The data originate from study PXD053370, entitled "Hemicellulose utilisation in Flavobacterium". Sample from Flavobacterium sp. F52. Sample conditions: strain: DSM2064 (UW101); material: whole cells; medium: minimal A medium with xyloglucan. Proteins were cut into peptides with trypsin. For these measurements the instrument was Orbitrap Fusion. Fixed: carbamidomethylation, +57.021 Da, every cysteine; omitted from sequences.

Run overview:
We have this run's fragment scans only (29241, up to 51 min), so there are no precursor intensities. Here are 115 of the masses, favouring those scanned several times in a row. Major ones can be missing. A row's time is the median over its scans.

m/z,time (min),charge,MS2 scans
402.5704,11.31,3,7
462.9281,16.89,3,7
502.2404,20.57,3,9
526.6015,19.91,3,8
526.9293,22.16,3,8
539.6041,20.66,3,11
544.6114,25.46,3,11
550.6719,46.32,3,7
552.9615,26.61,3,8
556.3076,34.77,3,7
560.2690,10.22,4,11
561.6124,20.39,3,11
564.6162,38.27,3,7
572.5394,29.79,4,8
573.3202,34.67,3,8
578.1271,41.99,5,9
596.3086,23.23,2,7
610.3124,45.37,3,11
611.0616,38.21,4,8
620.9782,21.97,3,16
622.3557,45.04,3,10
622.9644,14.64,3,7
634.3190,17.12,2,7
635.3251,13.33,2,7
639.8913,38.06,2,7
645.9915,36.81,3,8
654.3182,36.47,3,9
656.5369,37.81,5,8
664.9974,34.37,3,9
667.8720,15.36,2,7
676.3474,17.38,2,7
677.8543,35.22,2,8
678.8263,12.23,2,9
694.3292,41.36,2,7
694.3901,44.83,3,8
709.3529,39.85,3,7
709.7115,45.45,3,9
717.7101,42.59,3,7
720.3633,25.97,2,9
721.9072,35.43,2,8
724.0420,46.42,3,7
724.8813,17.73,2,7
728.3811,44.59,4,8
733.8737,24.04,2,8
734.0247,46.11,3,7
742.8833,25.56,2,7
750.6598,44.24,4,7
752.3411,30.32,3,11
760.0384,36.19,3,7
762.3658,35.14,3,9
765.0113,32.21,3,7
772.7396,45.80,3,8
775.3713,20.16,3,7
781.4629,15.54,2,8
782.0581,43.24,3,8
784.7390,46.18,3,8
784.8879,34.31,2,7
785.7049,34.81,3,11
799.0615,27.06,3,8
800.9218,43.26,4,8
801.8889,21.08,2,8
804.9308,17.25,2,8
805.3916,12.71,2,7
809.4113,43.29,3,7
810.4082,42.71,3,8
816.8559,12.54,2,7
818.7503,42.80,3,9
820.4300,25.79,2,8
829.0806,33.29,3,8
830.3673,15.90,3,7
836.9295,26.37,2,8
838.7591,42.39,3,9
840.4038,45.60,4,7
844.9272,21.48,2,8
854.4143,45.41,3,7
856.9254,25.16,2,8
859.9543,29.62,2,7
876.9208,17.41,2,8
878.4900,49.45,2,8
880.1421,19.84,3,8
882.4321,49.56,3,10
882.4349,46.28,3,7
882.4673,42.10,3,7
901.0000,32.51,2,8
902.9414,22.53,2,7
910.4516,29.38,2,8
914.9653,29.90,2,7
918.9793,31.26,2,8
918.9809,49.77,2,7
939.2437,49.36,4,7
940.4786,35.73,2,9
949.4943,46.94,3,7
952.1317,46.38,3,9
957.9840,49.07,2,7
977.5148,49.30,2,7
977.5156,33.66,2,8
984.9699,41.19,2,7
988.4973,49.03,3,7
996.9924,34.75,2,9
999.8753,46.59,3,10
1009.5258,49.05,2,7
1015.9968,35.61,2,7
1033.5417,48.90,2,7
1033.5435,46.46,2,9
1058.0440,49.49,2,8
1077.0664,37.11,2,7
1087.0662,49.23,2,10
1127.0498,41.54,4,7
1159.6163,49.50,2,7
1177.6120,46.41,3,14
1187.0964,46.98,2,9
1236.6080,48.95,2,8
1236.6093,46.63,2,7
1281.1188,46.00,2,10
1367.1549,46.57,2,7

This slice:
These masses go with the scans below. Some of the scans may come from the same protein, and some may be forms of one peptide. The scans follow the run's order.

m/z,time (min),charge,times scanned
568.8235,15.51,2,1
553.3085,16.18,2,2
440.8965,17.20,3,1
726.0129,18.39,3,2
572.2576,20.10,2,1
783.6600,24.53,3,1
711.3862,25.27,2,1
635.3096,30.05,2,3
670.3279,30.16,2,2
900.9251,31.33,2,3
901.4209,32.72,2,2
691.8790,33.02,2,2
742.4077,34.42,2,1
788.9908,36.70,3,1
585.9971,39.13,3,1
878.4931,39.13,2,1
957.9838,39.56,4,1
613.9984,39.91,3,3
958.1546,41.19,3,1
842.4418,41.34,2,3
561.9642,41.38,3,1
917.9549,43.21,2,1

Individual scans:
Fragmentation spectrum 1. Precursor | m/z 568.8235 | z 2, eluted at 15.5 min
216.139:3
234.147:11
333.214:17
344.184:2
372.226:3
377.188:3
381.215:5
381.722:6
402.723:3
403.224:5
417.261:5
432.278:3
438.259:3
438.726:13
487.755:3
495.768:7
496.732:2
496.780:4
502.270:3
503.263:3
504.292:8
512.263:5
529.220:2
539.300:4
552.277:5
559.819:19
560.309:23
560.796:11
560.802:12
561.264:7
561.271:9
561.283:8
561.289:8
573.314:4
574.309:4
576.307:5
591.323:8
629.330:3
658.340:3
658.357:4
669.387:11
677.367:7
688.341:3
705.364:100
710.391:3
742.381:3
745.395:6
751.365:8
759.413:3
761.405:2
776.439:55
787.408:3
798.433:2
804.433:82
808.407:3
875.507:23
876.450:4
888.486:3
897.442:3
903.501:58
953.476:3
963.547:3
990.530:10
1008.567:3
Hits:
1. RFISSNVVSK: secure
Labelled peaks: y2 234.147, y3 333.214, b6-H2O²⁺ 344.184, b7²⁺ 402.723, b3 417.261, y4 432.278, b9²⁺ 495.768, b4 504.292, p-H2O²⁺ 559.819, p-NH3²⁺ 560.309, b5-H2O 573.314, b5-NH3 574.309, b5 591.323, a6 677.367, b6-NH3 688.341, b6 705.364, a7 776.439, b7-NH3 787.408, b7 804.433, a8 875.507, b8 903.501, b9 990.530

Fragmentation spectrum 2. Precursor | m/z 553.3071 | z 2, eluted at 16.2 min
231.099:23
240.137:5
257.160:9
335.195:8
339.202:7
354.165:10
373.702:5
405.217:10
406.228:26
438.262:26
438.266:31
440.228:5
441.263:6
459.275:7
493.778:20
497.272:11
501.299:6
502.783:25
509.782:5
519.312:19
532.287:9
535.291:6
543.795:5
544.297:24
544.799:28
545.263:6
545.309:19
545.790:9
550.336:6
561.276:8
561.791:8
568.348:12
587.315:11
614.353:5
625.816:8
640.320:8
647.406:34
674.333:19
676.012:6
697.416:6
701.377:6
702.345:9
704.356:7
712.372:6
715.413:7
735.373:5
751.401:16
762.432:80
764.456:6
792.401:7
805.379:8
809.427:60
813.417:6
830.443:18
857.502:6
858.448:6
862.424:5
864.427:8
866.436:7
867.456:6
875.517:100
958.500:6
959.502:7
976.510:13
Hits:
1. TELDKIASTK: secure
Labelled peaks: b2 231.099, y3 335.195, y4 406.228, y8²⁺ 438.262, y9-H2O²⁺ 493.778, y5-H2O 501.299, y9²⁺ 502.783, y5 519.312, p-H2O²⁺ 544.297, p-NH3²⁺ 544.799, y6 647.406, y7 762.432, y8-H2O 857.502, b8 858.448, y8 875.517, b9 959.502
Apparently also in the isolation window: KPQLTFDQK [z=2] - b6 715.413, y6 751.401, b7 830.443, b8 958.500, y8 976.510

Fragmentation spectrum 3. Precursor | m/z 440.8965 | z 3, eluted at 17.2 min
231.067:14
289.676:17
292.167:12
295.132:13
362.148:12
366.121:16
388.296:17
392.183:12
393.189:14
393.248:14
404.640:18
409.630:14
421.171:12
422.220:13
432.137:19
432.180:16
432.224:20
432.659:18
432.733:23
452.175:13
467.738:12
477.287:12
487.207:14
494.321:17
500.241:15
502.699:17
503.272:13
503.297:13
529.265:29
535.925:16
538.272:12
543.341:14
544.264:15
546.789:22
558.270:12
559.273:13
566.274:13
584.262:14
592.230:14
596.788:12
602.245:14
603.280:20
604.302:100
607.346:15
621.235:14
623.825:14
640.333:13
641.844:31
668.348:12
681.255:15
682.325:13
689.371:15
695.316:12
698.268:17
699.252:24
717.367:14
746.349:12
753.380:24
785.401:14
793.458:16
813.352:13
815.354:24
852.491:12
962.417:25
Hits:
1. LDNQDKDVFVK: probable
Labelled peaks: y3 393.248, y9-NH3²⁺ 538.272, y9²⁺ 546.789, y10²⁺ 604.302, y5 607.346

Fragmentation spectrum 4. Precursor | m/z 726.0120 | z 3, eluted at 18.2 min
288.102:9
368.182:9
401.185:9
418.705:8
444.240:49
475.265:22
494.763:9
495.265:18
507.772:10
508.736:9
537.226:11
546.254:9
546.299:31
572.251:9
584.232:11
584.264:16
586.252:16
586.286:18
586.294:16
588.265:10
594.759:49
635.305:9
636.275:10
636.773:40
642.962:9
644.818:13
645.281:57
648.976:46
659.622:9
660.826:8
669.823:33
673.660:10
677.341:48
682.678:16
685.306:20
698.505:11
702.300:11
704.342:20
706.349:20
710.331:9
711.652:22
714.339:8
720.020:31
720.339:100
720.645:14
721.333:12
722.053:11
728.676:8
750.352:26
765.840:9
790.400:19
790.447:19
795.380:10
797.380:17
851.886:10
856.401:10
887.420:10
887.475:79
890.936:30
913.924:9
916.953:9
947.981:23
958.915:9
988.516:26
Hits:
1. GTDANKGDKEGN[Deamidated]TPLMAAASAR: probable
Labelled peaks: y9²⁺ 444.240, y5 475.265, y10²⁺ 494.763, b10²⁺ 508.736, y6 546.299, b12-NH3²⁺ 586.252, b12²⁺ 594.759, b13-H2O²⁺ 636.275, b13-NH3²⁺ 636.773, b13²⁺ 645.281, y7 677.341, b14-NH3²⁺ 685.306, p-H2O³⁺ 720.020, p-NH3³⁺ 720.339, b15²⁺ 750.352, y16²⁺ 795.380, b9 887.420, y9 887.475, b19-NH3²⁺ 913.924, y10 988.516

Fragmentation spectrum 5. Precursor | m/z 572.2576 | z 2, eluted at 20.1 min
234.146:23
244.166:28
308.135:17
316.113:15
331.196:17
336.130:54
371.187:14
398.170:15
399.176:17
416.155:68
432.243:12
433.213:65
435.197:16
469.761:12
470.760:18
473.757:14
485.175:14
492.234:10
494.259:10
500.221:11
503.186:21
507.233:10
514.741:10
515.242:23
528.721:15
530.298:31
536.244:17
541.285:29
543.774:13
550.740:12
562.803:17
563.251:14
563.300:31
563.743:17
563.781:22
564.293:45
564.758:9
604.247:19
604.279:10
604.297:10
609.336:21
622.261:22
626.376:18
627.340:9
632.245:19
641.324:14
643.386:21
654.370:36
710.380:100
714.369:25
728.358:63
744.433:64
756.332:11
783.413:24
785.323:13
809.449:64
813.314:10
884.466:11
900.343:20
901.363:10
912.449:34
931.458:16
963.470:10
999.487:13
Hits:
1. DYHSFYSPK: secure
Labelled peaks: y2 244.166, y3 331.196, int. SFY 398.170, b3 416.155, y7²⁺ 433.213, b4-H2O 485.175, y4 494.259, b4 503.186, y8²⁺ 514.741, p-H2O²⁺ 563.251, p-NH3²⁺ 563.743, b5-H2O 632.245, y5 641.324, y6 728.358, a6 785.323, b6 813.314, b7 900.343

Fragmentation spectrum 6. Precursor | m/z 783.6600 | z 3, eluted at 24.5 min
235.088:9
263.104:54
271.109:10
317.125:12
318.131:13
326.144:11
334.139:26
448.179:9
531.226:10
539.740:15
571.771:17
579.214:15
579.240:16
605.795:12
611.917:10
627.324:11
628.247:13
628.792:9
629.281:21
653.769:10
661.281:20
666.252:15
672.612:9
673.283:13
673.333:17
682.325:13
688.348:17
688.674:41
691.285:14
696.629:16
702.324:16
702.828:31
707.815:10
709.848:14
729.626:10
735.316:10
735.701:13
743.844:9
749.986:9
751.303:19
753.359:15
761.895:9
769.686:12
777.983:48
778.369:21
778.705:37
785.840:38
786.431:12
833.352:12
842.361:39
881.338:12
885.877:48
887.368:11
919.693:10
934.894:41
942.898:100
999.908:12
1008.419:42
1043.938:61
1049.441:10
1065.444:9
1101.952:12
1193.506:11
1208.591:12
Hits:
1. FDAMNSNTFQDQADSEHTYK: secure
Labelled peaks: b2 263.104, int. AMN 317.125, b3 334.139, y9-NH3²⁺ 531.226, y9²⁺ 539.740, b5 579.214, y11²⁺ 661.281, b6 666.252, y17³⁺ 672.612, p-NH3³⁺ 777.983, y14-H2O²⁺ 833.352, y14²⁺ 842.361, b8 881.338, y15²⁺ 885.877, y16²⁺ 942.898, y17-NH3²⁺ 999.908, y17²⁺ 1008.419, y18²⁺ 1043.938, y10 1193.506

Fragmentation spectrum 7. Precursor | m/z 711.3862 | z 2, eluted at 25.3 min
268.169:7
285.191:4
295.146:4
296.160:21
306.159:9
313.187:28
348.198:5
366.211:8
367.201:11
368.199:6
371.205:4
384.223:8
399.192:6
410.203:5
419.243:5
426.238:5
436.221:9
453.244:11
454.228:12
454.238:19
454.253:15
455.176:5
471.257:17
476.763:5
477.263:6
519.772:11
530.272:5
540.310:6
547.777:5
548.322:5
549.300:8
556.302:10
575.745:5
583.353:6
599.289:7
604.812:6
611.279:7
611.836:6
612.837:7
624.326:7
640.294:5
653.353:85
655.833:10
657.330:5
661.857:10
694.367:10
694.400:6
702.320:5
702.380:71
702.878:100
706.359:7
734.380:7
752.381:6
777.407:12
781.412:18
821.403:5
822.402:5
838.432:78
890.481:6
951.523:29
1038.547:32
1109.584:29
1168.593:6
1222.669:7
Hits:
1. QALASIGQPHLMR: secure
Labelled peaks: a3 285.191, b3-NH3 296.160, y2 306.159, b3 313.187, b4-H2O 366.211, b4-NH3 367.201, b4 384.223, y3 419.243, b5-H2O 453.244, b5-NH3 454.228, b5 471.257, y9²⁺ 519.772, y4 556.302, y11²⁺ 611.836, b12²⁺ 624.326, y5 653.353, p-H2O²⁺ 702.380, p-NH3²⁺ 702.878, b8-NH3 752.381, y6 781.412, y7-NH3 821.403, y7 838.432, y8 951.523, y9 1038.547, y10 1109.584, y11 1222.669

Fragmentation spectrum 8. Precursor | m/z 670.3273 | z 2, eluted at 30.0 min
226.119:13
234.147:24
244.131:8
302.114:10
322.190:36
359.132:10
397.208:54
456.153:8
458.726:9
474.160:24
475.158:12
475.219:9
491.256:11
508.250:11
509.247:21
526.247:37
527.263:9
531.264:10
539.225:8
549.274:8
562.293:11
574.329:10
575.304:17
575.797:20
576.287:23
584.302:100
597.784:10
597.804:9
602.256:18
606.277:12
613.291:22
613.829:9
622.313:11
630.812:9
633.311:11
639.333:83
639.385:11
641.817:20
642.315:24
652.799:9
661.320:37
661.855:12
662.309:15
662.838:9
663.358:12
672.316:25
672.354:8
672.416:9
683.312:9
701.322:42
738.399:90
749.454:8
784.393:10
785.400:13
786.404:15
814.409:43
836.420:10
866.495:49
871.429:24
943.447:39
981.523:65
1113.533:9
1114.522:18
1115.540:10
Hits:
1. GDWDKVLEYSK: secure
Labelled peaks: y2 234.147, int. DW 302.114, b3 359.132, y3 397.208, b4-H2O 456.153, b4 474.160, y4 526.247, y9-H2O²⁺ 575.304, y9-NH3²⁺ 575.797, y9²⁺ 584.302, b5 602.256, y5-NH3 622.313, y10-NH3²⁺ 633.311, y5 639.333, y10²⁺ 641.817, y10²⁺ 13C 642.315, p-H2O²⁺ 661.320, b6-H2O 683.312, b6 701.322, y6 738.399, b7 814.409, y7 866.495, b8 943.447, y8 981.523

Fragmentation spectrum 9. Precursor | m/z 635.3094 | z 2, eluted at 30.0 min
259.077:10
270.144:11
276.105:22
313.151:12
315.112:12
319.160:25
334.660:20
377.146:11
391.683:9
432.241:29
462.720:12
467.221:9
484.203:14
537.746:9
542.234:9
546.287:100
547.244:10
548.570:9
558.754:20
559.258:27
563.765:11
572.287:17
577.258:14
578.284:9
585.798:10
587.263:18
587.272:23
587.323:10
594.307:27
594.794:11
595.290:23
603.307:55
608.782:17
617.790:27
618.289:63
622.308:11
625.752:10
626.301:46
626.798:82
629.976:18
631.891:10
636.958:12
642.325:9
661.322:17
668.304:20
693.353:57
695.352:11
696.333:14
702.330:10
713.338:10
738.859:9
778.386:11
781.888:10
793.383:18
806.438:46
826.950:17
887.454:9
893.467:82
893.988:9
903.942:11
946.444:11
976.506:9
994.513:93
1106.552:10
Hits:
1. M[Oxidation]QTSLFNIGDK: secure
Labelled peaks: b2-NH3 259.077, b2 276.105, b3-CH4SO 313.151, y3 319.160, b3 377.146, y4 432.241, y5 546.287, b5-H2O 559.258, b5 577.258, p-CH4SO²⁺ 603.307, p-H2O²⁺ 626.301, p-NH3²⁺ 626.798, y6 693.353, y7 806.438, b8-CH4SO 887.454, y8 893.467, y9-H2O 976.506, y9 994.513

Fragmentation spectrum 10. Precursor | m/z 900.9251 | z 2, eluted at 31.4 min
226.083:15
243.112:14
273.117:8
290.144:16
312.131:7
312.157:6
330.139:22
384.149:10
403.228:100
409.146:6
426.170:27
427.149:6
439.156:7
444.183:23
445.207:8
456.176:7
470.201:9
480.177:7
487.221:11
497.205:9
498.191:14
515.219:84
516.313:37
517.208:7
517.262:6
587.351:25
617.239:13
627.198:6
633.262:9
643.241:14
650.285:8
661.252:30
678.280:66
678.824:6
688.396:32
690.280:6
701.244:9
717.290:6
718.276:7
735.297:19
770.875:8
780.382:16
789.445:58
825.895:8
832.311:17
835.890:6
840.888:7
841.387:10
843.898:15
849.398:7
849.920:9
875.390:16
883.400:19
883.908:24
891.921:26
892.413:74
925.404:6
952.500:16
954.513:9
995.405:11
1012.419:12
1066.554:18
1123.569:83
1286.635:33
Hits:
1. NQSNAYGNYTTAILDR: secure
Labelled peaks: b2-NH3 226.083, b2 243.112, y2-NH3 273.117, y2 290.144, b3-H2O 312.131, b3 330.139, y3 403.228, b4-H2O 426.170, b4-NH3 427.149, b4 444.183, a5 487.221, b5-H2O 497.205, b5-NH3 498.191, b5 515.219, y4 516.313, y5 587.351, a6 650.285, b6-NH3 661.252, b6 678.280, y6 688.396, b7-H2O 717.290, b7-NH3 718.276, b7 735.297, y14-H2O²⁺ 770.875, y7 789.445, b8-NH3 832.311, y15²⁺ 843.898, p-H2O²⁺ 891.921, p-NH3²⁺ 892.413, y8 952.500, b9 1012.419, y9 1066.554, y10 1123.569, y11 1286.635

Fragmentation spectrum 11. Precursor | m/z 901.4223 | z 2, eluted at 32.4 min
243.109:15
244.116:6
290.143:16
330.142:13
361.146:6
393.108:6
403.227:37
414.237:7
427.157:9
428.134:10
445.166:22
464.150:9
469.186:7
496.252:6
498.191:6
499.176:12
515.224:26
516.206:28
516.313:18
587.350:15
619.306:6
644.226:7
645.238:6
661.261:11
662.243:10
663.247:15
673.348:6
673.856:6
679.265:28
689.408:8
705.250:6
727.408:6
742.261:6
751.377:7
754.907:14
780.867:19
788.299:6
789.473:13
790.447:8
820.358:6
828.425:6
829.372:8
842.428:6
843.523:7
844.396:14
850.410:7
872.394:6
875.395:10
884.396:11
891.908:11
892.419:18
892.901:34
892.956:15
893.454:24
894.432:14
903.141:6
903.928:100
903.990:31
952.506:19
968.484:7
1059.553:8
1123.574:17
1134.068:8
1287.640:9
Against scan 10, this peptide measures about 0.99 Da heavier. The peaks in common include that scan's b2, b3, y2, y3, y4, y5, y8 and y10. Moved by the same mass, divided by the ion's charge: scan 10's b4 to 445.166, b5 to 516.206, b6 to 679.265, y15²⁺ to 844.396.
Hits:
1. NQSN[Deamidated]AYGNYTTAILDR: secure
Labelled peaks: b2 243.109, y2 290.143, b3 330.142, y3 403.227, b4-H2O 427.157, b4-NH3 428.134, b4 445.166, b5-H2O 498.191, b5-NH3 499.176, b5 516.206, y4 516.313, y5 587.350, b6-H2O 661.261, b6-NH3 662.243, b6 679.265, y15²⁺ 844.396, p-H2O²⁺ 892.419, p-NH3²⁺ 892.901, y8 952.506, y10 1123.574

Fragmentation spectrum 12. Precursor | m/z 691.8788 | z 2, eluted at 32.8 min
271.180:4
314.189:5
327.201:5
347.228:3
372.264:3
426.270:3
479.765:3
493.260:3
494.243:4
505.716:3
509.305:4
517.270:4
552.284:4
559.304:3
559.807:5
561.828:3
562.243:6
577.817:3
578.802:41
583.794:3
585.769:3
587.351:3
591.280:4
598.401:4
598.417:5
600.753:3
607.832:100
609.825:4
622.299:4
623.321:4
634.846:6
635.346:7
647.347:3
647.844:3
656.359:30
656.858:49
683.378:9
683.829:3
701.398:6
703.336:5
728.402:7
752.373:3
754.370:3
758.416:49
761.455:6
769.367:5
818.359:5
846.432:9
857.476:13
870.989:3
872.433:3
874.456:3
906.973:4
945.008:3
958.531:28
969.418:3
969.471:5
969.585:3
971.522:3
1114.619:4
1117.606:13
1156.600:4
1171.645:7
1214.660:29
Hits:
1. APPPMQAPFVTVK: secure
Labelled peaks: y3 347.228, b5 494.243, y10²⁺ 559.304, y11²⁺ 607.832, b6 622.299, y12-NH3²⁺ 647.844, y12²⁺ 656.359, y7 761.455, y10 1117.606, y11 1214.660
Apparently also in the isolation window: VLGGVTVGNADLIR [z=2] - b4 327.201, b5 426.270, y5 587.351, y6 701.398, y7 758.416, y9 958.531, y11 1114.619, y12 1171.645

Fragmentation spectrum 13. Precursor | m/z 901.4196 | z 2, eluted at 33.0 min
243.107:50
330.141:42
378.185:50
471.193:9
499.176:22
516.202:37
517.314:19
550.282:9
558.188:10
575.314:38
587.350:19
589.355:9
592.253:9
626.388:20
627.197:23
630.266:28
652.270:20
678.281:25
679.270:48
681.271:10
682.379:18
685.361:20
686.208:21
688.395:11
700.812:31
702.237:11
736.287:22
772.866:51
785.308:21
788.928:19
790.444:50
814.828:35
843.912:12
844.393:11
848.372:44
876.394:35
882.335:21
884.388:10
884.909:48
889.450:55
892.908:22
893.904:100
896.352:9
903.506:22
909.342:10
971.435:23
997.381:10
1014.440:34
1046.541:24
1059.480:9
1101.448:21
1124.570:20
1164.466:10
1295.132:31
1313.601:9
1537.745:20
The same precursor as scan 11. Recurring here: scan 11's b2, b3, b5, b6, y5 and y15²⁺.
Hits:
1. NQSN[Deamidated]AYGNYTTAILDR: probable
2. NQSNAYGN[Deamidated]YTTAILDR: outside chance
Same sequence; the site is what is uncertain.
Labelled peaks (first sequence): b2 243.107, b3 330.141, b5-NH3 499.176, b5 516.202, y5 587.350, b6 679.270, y6 688.395, b7 736.287, y15²⁺ 844.393, p-NH3²⁺ 892.908

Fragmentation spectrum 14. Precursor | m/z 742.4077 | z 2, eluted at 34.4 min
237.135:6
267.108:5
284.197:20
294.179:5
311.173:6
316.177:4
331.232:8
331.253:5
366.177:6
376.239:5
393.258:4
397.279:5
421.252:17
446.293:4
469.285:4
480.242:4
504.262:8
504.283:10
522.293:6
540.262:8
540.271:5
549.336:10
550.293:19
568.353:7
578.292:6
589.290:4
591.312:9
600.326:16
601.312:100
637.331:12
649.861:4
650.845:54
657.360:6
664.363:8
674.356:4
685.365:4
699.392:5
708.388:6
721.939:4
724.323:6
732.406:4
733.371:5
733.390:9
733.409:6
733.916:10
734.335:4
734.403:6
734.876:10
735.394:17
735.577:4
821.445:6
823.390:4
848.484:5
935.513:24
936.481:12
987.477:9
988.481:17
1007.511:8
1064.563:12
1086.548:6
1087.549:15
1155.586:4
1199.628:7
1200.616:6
Hits:
1. IAIVNTSQYLFSK: favoured
Labelled peaks: b4 397.279, y5 657.360, b7 699.392, p-H2O²⁺ 733.409, p-H2O²⁺ 13C 733.916, y9 1087.549
Apparently also in the isolation window: GLILVDTKYEFGK [z=2] - b3 284.197, y4 480.242, y8 987.477, y9 1086.548, y10 1199.628

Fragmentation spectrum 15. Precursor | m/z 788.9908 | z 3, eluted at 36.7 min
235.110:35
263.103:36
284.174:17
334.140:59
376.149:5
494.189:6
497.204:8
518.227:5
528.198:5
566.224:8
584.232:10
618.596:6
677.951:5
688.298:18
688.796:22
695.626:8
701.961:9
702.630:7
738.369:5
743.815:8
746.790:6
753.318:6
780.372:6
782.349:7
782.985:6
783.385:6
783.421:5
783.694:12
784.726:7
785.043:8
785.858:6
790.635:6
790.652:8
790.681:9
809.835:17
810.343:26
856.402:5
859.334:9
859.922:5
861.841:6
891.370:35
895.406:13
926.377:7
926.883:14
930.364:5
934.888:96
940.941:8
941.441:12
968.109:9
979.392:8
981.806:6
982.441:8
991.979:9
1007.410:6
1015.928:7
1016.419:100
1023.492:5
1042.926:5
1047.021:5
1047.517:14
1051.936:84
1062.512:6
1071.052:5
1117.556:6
Hits:
1. FDAM[Oxidation]NSNTFQDQADSEHTYK: outside chance
2. DFAYSYNEPMHNDYFWHK as its M+1 isotope: outside chance
Different peptides fit this precursor.
Labelled peaks (first sequence): a2 235.110, b2 263.103, b3 334.140, y17³⁺ 677.951, p-H2O³⁺ 782.985, y17-H2O²⁺ 1007.410, y17²⁺ 1016.419, y18-H2O²⁺ 1042.926, y18²⁺ 1051.936

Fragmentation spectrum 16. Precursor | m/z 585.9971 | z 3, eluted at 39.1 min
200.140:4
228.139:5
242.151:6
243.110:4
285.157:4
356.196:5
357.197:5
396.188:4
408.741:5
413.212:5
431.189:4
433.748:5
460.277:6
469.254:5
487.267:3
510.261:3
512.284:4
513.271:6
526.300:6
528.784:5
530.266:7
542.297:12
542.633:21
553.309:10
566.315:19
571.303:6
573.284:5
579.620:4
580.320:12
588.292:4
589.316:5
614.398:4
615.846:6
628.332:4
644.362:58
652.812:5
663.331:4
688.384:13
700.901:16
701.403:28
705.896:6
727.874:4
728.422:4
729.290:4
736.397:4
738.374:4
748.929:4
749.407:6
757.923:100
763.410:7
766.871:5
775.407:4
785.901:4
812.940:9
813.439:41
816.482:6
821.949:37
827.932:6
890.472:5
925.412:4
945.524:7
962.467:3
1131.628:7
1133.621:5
Hits:
1. IQNLGVSVEKVEEALK: secure
Labelled peaks: b2 242.151, int. QN 243.110, int. NLG 285.157, b3 356.196, y7²⁺ 408.741, int. QNLG 413.212, y4 460.277, b5 526.300, y10²⁺ 566.315, y5-H2O 571.303, p-NH3³⁺ 580.320, y5 589.316, y11²⁺ 615.846, y12²⁺ 644.362, y6 688.384, y13²⁺ 700.901, y14-H2O²⁺ 748.929, y14-NH3²⁺ 749.407, y14²⁺ 757.923, y15-H2O²⁺ 812.940, y15-NH3²⁺ 813.439, y7 816.482, y15²⁺ 821.949, y8 945.524, y10 1131.628

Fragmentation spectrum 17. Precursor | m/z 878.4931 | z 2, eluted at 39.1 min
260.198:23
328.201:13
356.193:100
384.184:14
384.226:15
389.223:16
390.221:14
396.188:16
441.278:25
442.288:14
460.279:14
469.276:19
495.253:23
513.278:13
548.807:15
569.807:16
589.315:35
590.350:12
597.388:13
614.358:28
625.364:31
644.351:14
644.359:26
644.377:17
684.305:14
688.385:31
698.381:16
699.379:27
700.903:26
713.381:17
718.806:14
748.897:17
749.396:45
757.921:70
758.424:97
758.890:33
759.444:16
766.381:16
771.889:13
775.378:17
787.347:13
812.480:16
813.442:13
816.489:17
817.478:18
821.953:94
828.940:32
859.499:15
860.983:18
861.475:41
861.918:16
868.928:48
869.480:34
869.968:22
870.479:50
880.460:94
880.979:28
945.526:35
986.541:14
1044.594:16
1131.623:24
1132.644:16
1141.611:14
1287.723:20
Same neutral mass as scan 16, in a different charge state and at about the same time. Shared peaks include scan 16's y6, y7, y8, y10, y12²⁺, y13²⁺, y14²⁺ and y15²⁺.
Hits:
1. IQNLGVSVEKVEEALK: secure
Labelled peaks: y2 260.198, a3 328.201, b3 356.193, int. NLGV 384.226, a4 441.278, y4 460.279, b4 469.276, y5 589.315, b6 625.364, y12²⁺ 644.359, y6 688.385, y13²⁺ 700.903, b13²⁺ 713.381, b14²⁺ 748.897, y14²⁺ 757.921, y14²⁺ 13C 758.424, y15-NH3²⁺ 813.442, y7 816.489, y15²⁺ 821.953, p-H2O²⁺ 869.480, p-NH3²⁺ 869.968, y8 945.526, y9 1044.594, y10 1131.623, y12 1287.723

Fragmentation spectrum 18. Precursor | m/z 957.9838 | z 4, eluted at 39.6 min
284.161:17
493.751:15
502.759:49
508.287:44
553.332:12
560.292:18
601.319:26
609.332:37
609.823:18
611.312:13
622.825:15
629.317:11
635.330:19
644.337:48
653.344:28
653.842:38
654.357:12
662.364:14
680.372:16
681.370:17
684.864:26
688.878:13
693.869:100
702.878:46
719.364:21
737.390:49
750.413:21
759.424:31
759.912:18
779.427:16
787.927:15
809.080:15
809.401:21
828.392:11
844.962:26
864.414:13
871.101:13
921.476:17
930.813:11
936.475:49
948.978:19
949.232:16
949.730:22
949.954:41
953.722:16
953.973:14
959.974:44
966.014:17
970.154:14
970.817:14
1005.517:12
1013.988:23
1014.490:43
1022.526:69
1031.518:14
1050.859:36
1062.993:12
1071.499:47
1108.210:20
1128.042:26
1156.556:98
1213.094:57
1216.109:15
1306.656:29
Hits:
1. GHTVLTAGPSTPVSVLGLDGAATAGDKFNVFEDEKEAK: probable
Labelled peaks: int. PVS 284.161, b11-H2O²⁺ 502.759, b5 508.287, int. PVSVLG 553.332, b12²⁺ 560.292, b6 609.332, b13²⁺ 609.823, b14-H2O²⁺ 644.337, b14²⁺ 653.344, b14²⁺ 13C 653.842, b7-H2O 662.364, b7 680.372, b15-H2O²⁺ 693.869, b15²⁺ 702.878, y6 719.364, b8 737.390, b16-H2O²⁺ 750.413, b16²⁺ 759.424, b17²⁺ 787.927, y14²⁺ 828.392, y25³⁺ 871.101, b10 921.476, y27³⁺ 936.475, y17²⁺ 949.954, p-NH3⁴⁺ 953.722, p-NH3⁴⁺ 13C 953.973, b21²⁺ 966.014, y28³⁺ 970.154, y19²⁺ 1013.988, y19²⁺ 13C 1014.490, b11 1022.526, y30³⁺ 1031.518, y20-NH3²⁺ 1062.993, y20²⁺ 1071.499, y21²⁺ 1128.042, y22²⁺ 1156.556, y23²⁺ 1213.094

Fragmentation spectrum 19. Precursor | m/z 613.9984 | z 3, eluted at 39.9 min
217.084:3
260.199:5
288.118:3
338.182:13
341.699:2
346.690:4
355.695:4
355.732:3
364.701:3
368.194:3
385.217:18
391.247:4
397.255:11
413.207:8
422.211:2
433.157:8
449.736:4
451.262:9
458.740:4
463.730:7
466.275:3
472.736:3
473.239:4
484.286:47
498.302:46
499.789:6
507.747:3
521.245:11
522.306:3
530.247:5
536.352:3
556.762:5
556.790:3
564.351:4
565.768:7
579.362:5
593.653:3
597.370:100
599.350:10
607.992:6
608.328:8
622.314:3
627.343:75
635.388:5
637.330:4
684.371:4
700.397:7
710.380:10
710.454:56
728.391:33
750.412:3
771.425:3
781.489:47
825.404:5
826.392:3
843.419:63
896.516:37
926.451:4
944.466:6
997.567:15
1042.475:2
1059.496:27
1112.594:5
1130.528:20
Hits:
1. RIDLETDTDAILSHLK: secure
Labelled peaks: y2 260.199, int. TDA 288.118, int. LSH 338.182, b6-H2O²⁺ 355.695, y6²⁺ 355.732, b6²⁺ 364.701, b3-NH3 368.194, b3 385.217, y7²⁺ 391.247, y3 397.255, b7-H2O²⁺ 413.207, b7²⁺ 422.211, int. TDTD 433.157, int. ILSH 451.262, b8-H2O²⁺ 463.730, y4-H2O 466.275, b8²⁺ 472.736, y4 484.286, b4 498.302, b9-H2O²⁺ 521.245, b9²⁺ 530.247, b10-H2O²⁺ 556.762, b10²⁺ 565.768, y5-H2O 579.362, y5 597.370, a5 599.350, p-H2O³⁺ 607.992, p-NH3³⁺ 608.328, b11²⁺ 622.314, b5 627.343, a6 700.397, b6-H2O 710.380, y6 710.454, b6 728.391, y7 781.489, b7-H2O 825.404, b7-NH3 826.392, b7 843.419, y8 896.516, b8-H2O 926.451, b8 944.466, y9 997.567, b9-NH3 1042.475, b9 1059.496, y10 1112.594, b10 1130.528

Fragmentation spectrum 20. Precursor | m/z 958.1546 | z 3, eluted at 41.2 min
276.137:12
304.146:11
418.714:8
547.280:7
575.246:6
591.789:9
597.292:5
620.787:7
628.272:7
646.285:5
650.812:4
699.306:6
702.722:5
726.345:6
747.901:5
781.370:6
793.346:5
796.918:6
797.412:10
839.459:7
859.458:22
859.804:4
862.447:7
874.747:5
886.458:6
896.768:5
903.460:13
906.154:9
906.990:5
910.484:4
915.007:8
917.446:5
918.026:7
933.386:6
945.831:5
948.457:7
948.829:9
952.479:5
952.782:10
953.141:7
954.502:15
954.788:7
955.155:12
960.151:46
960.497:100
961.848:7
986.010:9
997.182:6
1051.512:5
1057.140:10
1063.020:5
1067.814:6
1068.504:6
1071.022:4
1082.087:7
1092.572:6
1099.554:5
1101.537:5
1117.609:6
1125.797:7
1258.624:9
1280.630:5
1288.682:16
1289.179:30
Hits:
1. NNKPTPEQLKDIDVMVFDLQDVGTR: probable
Labelled peaks: y5 547.280, b7 781.370, b14²⁺ 796.918, b15²⁺ 862.447, y8 903.460, y16-NH3²⁺ 917.446, p-NH3³⁺ 952.479, b19²⁺ 1099.554, y22²⁺ 1258.624, y11 1280.630

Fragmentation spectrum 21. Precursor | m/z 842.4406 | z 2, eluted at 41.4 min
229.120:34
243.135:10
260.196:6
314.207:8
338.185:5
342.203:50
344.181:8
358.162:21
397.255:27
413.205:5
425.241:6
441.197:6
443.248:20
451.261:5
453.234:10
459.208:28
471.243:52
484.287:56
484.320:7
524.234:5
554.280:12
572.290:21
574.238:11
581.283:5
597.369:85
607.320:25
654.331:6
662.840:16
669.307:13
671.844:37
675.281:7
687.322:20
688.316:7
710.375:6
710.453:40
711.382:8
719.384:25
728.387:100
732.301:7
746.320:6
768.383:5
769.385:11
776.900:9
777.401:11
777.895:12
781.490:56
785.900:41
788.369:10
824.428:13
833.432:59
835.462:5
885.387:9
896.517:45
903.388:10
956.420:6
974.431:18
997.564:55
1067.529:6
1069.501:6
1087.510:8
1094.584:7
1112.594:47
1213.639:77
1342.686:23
Relative to scan 19, this peptide measures about 156.11 Da lighter. Recurring here: scan 19's y3, y4, y5, y6, y7, y8, y9 and y10. Shifted by that mass: that scan's b4 to 342.203 (b3 here), b5 to 471.243 (b4 here), b6 to 572.290 (b5 here), b7 to 687.322 (b6 here), b8 to 788.369 (b7 here).
Hits:
1. IDLETDTDAILSHLK: secure
Labelled peaks: b2 229.120, int. LE 243.135, y2 260.196, a3 314.207, b3 342.203, int. LET 344.181, int. DLE 358.162, y3 397.255, a4 443.248, b4-H2O 453.234, int. DLET 459.208, b4 471.243, y4 484.287, b5-H2O 554.280, b5 572.290, y5 597.369, y11²⁺ 607.320, y12-H2O²⁺ 662.840, b6-H2O 669.307, y12²⁺ 671.844, b6 687.322, y6 710.453, y13-H2O²⁺ 719.384, y13²⁺ 728.387, b14²⁺ 769.385, y14-H2O²⁺ 776.900, y14-H2O²⁺ 13C 777.401, y7 781.490, y14²⁺ 785.900, b7 788.369, p-H2O²⁺ 833.432, b8-H2O 885.387, y8 896.517, b8 903.388, b9-H2O 956.420, b9 974.431, y9 997.564, b10-H2O 1069.501, b10 1087.510, y10-H2O 1094.584, y10 1112.594, y11 1213.639, y12 1342.686

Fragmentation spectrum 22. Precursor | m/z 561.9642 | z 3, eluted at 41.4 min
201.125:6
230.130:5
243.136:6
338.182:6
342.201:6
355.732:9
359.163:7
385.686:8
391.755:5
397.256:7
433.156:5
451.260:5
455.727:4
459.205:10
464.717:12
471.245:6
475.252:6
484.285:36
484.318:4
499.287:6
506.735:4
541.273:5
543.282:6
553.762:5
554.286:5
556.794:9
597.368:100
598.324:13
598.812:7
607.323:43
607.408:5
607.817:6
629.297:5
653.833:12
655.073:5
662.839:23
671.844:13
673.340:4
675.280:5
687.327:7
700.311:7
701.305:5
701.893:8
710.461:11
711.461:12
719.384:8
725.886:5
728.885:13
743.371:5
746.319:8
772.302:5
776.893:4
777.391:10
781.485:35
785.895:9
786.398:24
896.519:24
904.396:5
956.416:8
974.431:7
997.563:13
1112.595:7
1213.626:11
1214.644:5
The same neutral mass as scan 21, in a different charge state and at about the same time. Recurring here: scan 21's y7, y8, y9, y10, y11, y11²⁺, y12²⁺ and y14²⁺.
Hits:
1. IDLETDTDAILSHLK: secure
Labelled peaks: a2 201.125, int. LSH 338.182, b3 342.201, y6²⁺ 355.732, y3 397.256, int. TDTD 433.156, int. DLET 459.205, b4 471.245, y4 484.285, y9²⁺ 499.287, b5-H2O 554.286, y10²⁺ 556.794, y5 597.368, y11-H2O²⁺ 598.324, y11-NH3²⁺ 598.812, y11²⁺ 607.323, y12-H2O²⁺ 662.839, y12²⁺ 671.844, b6 687.327, y6 710.461, y13-H2O²⁺ 719.384, y14-H2O²⁺ 776.893, y14-NH3²⁺ 777.391, y7 781.485, y14²⁺ 785.895, y8 896.519, b9-H2O 956.416, b9 974.431, y9 997.563, y10 1112.595, y11 1213.626

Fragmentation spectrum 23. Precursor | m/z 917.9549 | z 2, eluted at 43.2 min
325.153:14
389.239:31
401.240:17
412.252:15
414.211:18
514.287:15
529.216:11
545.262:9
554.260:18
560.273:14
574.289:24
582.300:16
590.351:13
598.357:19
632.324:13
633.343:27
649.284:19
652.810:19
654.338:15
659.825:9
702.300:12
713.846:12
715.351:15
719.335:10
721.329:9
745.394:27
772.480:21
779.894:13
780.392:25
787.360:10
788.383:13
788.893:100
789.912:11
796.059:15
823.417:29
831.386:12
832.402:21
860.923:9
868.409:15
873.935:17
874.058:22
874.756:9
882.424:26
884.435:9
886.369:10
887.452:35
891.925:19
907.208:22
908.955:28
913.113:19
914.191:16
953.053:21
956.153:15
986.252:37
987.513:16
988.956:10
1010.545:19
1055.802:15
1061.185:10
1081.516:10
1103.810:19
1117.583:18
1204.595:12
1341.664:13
Hits:
1. ATSPTNFEEIINEIEK: probable
Labelled peaks: y3 389.239, b6-H2O 554.260, y5 632.324, b7 719.335, p-H2O²⁺ 908.955

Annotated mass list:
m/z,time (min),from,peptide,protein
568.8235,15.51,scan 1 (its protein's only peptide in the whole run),RFISSNVVSK,DUF937 domain containing protein (A0AAC9D2D2) (rests on one peptide)
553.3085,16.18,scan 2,TELDKIASTK,-
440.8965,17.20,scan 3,LDNQDKDVFVK,proB
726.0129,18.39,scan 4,GTDANKGDKEGN[Deamidated]TPLMAAASAR,-
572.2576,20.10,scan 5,DYHSFYSPK,-
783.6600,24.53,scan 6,FDAMNSNTFQDQADSEHTYK,-
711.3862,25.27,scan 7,QALASIGQPHLMR,proB
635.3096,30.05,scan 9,M[Oxidation]QTSLFNIGDK,thiG
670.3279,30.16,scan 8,GDWDKVLEYSK,-
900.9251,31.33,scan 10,NQSNAYGNYTTAILDR,-
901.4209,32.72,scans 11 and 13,NQSN[Deamidated]AYGNYTTAILDR,-
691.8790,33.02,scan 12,APPPMQAPFVTVK,-
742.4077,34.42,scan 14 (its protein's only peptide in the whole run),IAIVNTSQYLFSK (uncertain),"Uncharacterized protein (A0AAC9GHA1), if the peptide is right (rests on one peptide)"
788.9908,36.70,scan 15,FDAM[Oxidation]NSNTFQDQADSEHTYK (only a guess),-
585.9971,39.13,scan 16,IQNLGVSVEKVEEALK,-
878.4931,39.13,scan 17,IQNLGVSVEKVEEALK,-
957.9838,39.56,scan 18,GHTVLTAGPSTPVSVLGLDGAATAGDKFNVFEDEKEAK,-
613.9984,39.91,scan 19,RIDLETDTDAILSHLK,thiG
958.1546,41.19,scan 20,NNKPTPEQLKDIDVMVFDLQDVGTR,-
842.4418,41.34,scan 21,IDLETDTDAILSHLK,thiG
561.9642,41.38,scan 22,IDLETDTDAILSHLK,thiG
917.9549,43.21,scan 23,ATSPTNFEEIINEIEK,-

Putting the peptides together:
- Scans 3 and 7: 2 peptides of Glutamate 5-kinase (proB, A0ABY0LRG5, Flavobacterium anhuiense). These scans cover residues 60-83 of its 253 residues.
- Scans 9, 19, 21 and 22: 3 peptides of Thiazole synthase (thiG, A0ABY0L5B8, Flavobacterium anhuiense). These scans cover residues 1-11 and 48-63 of its 258 residues.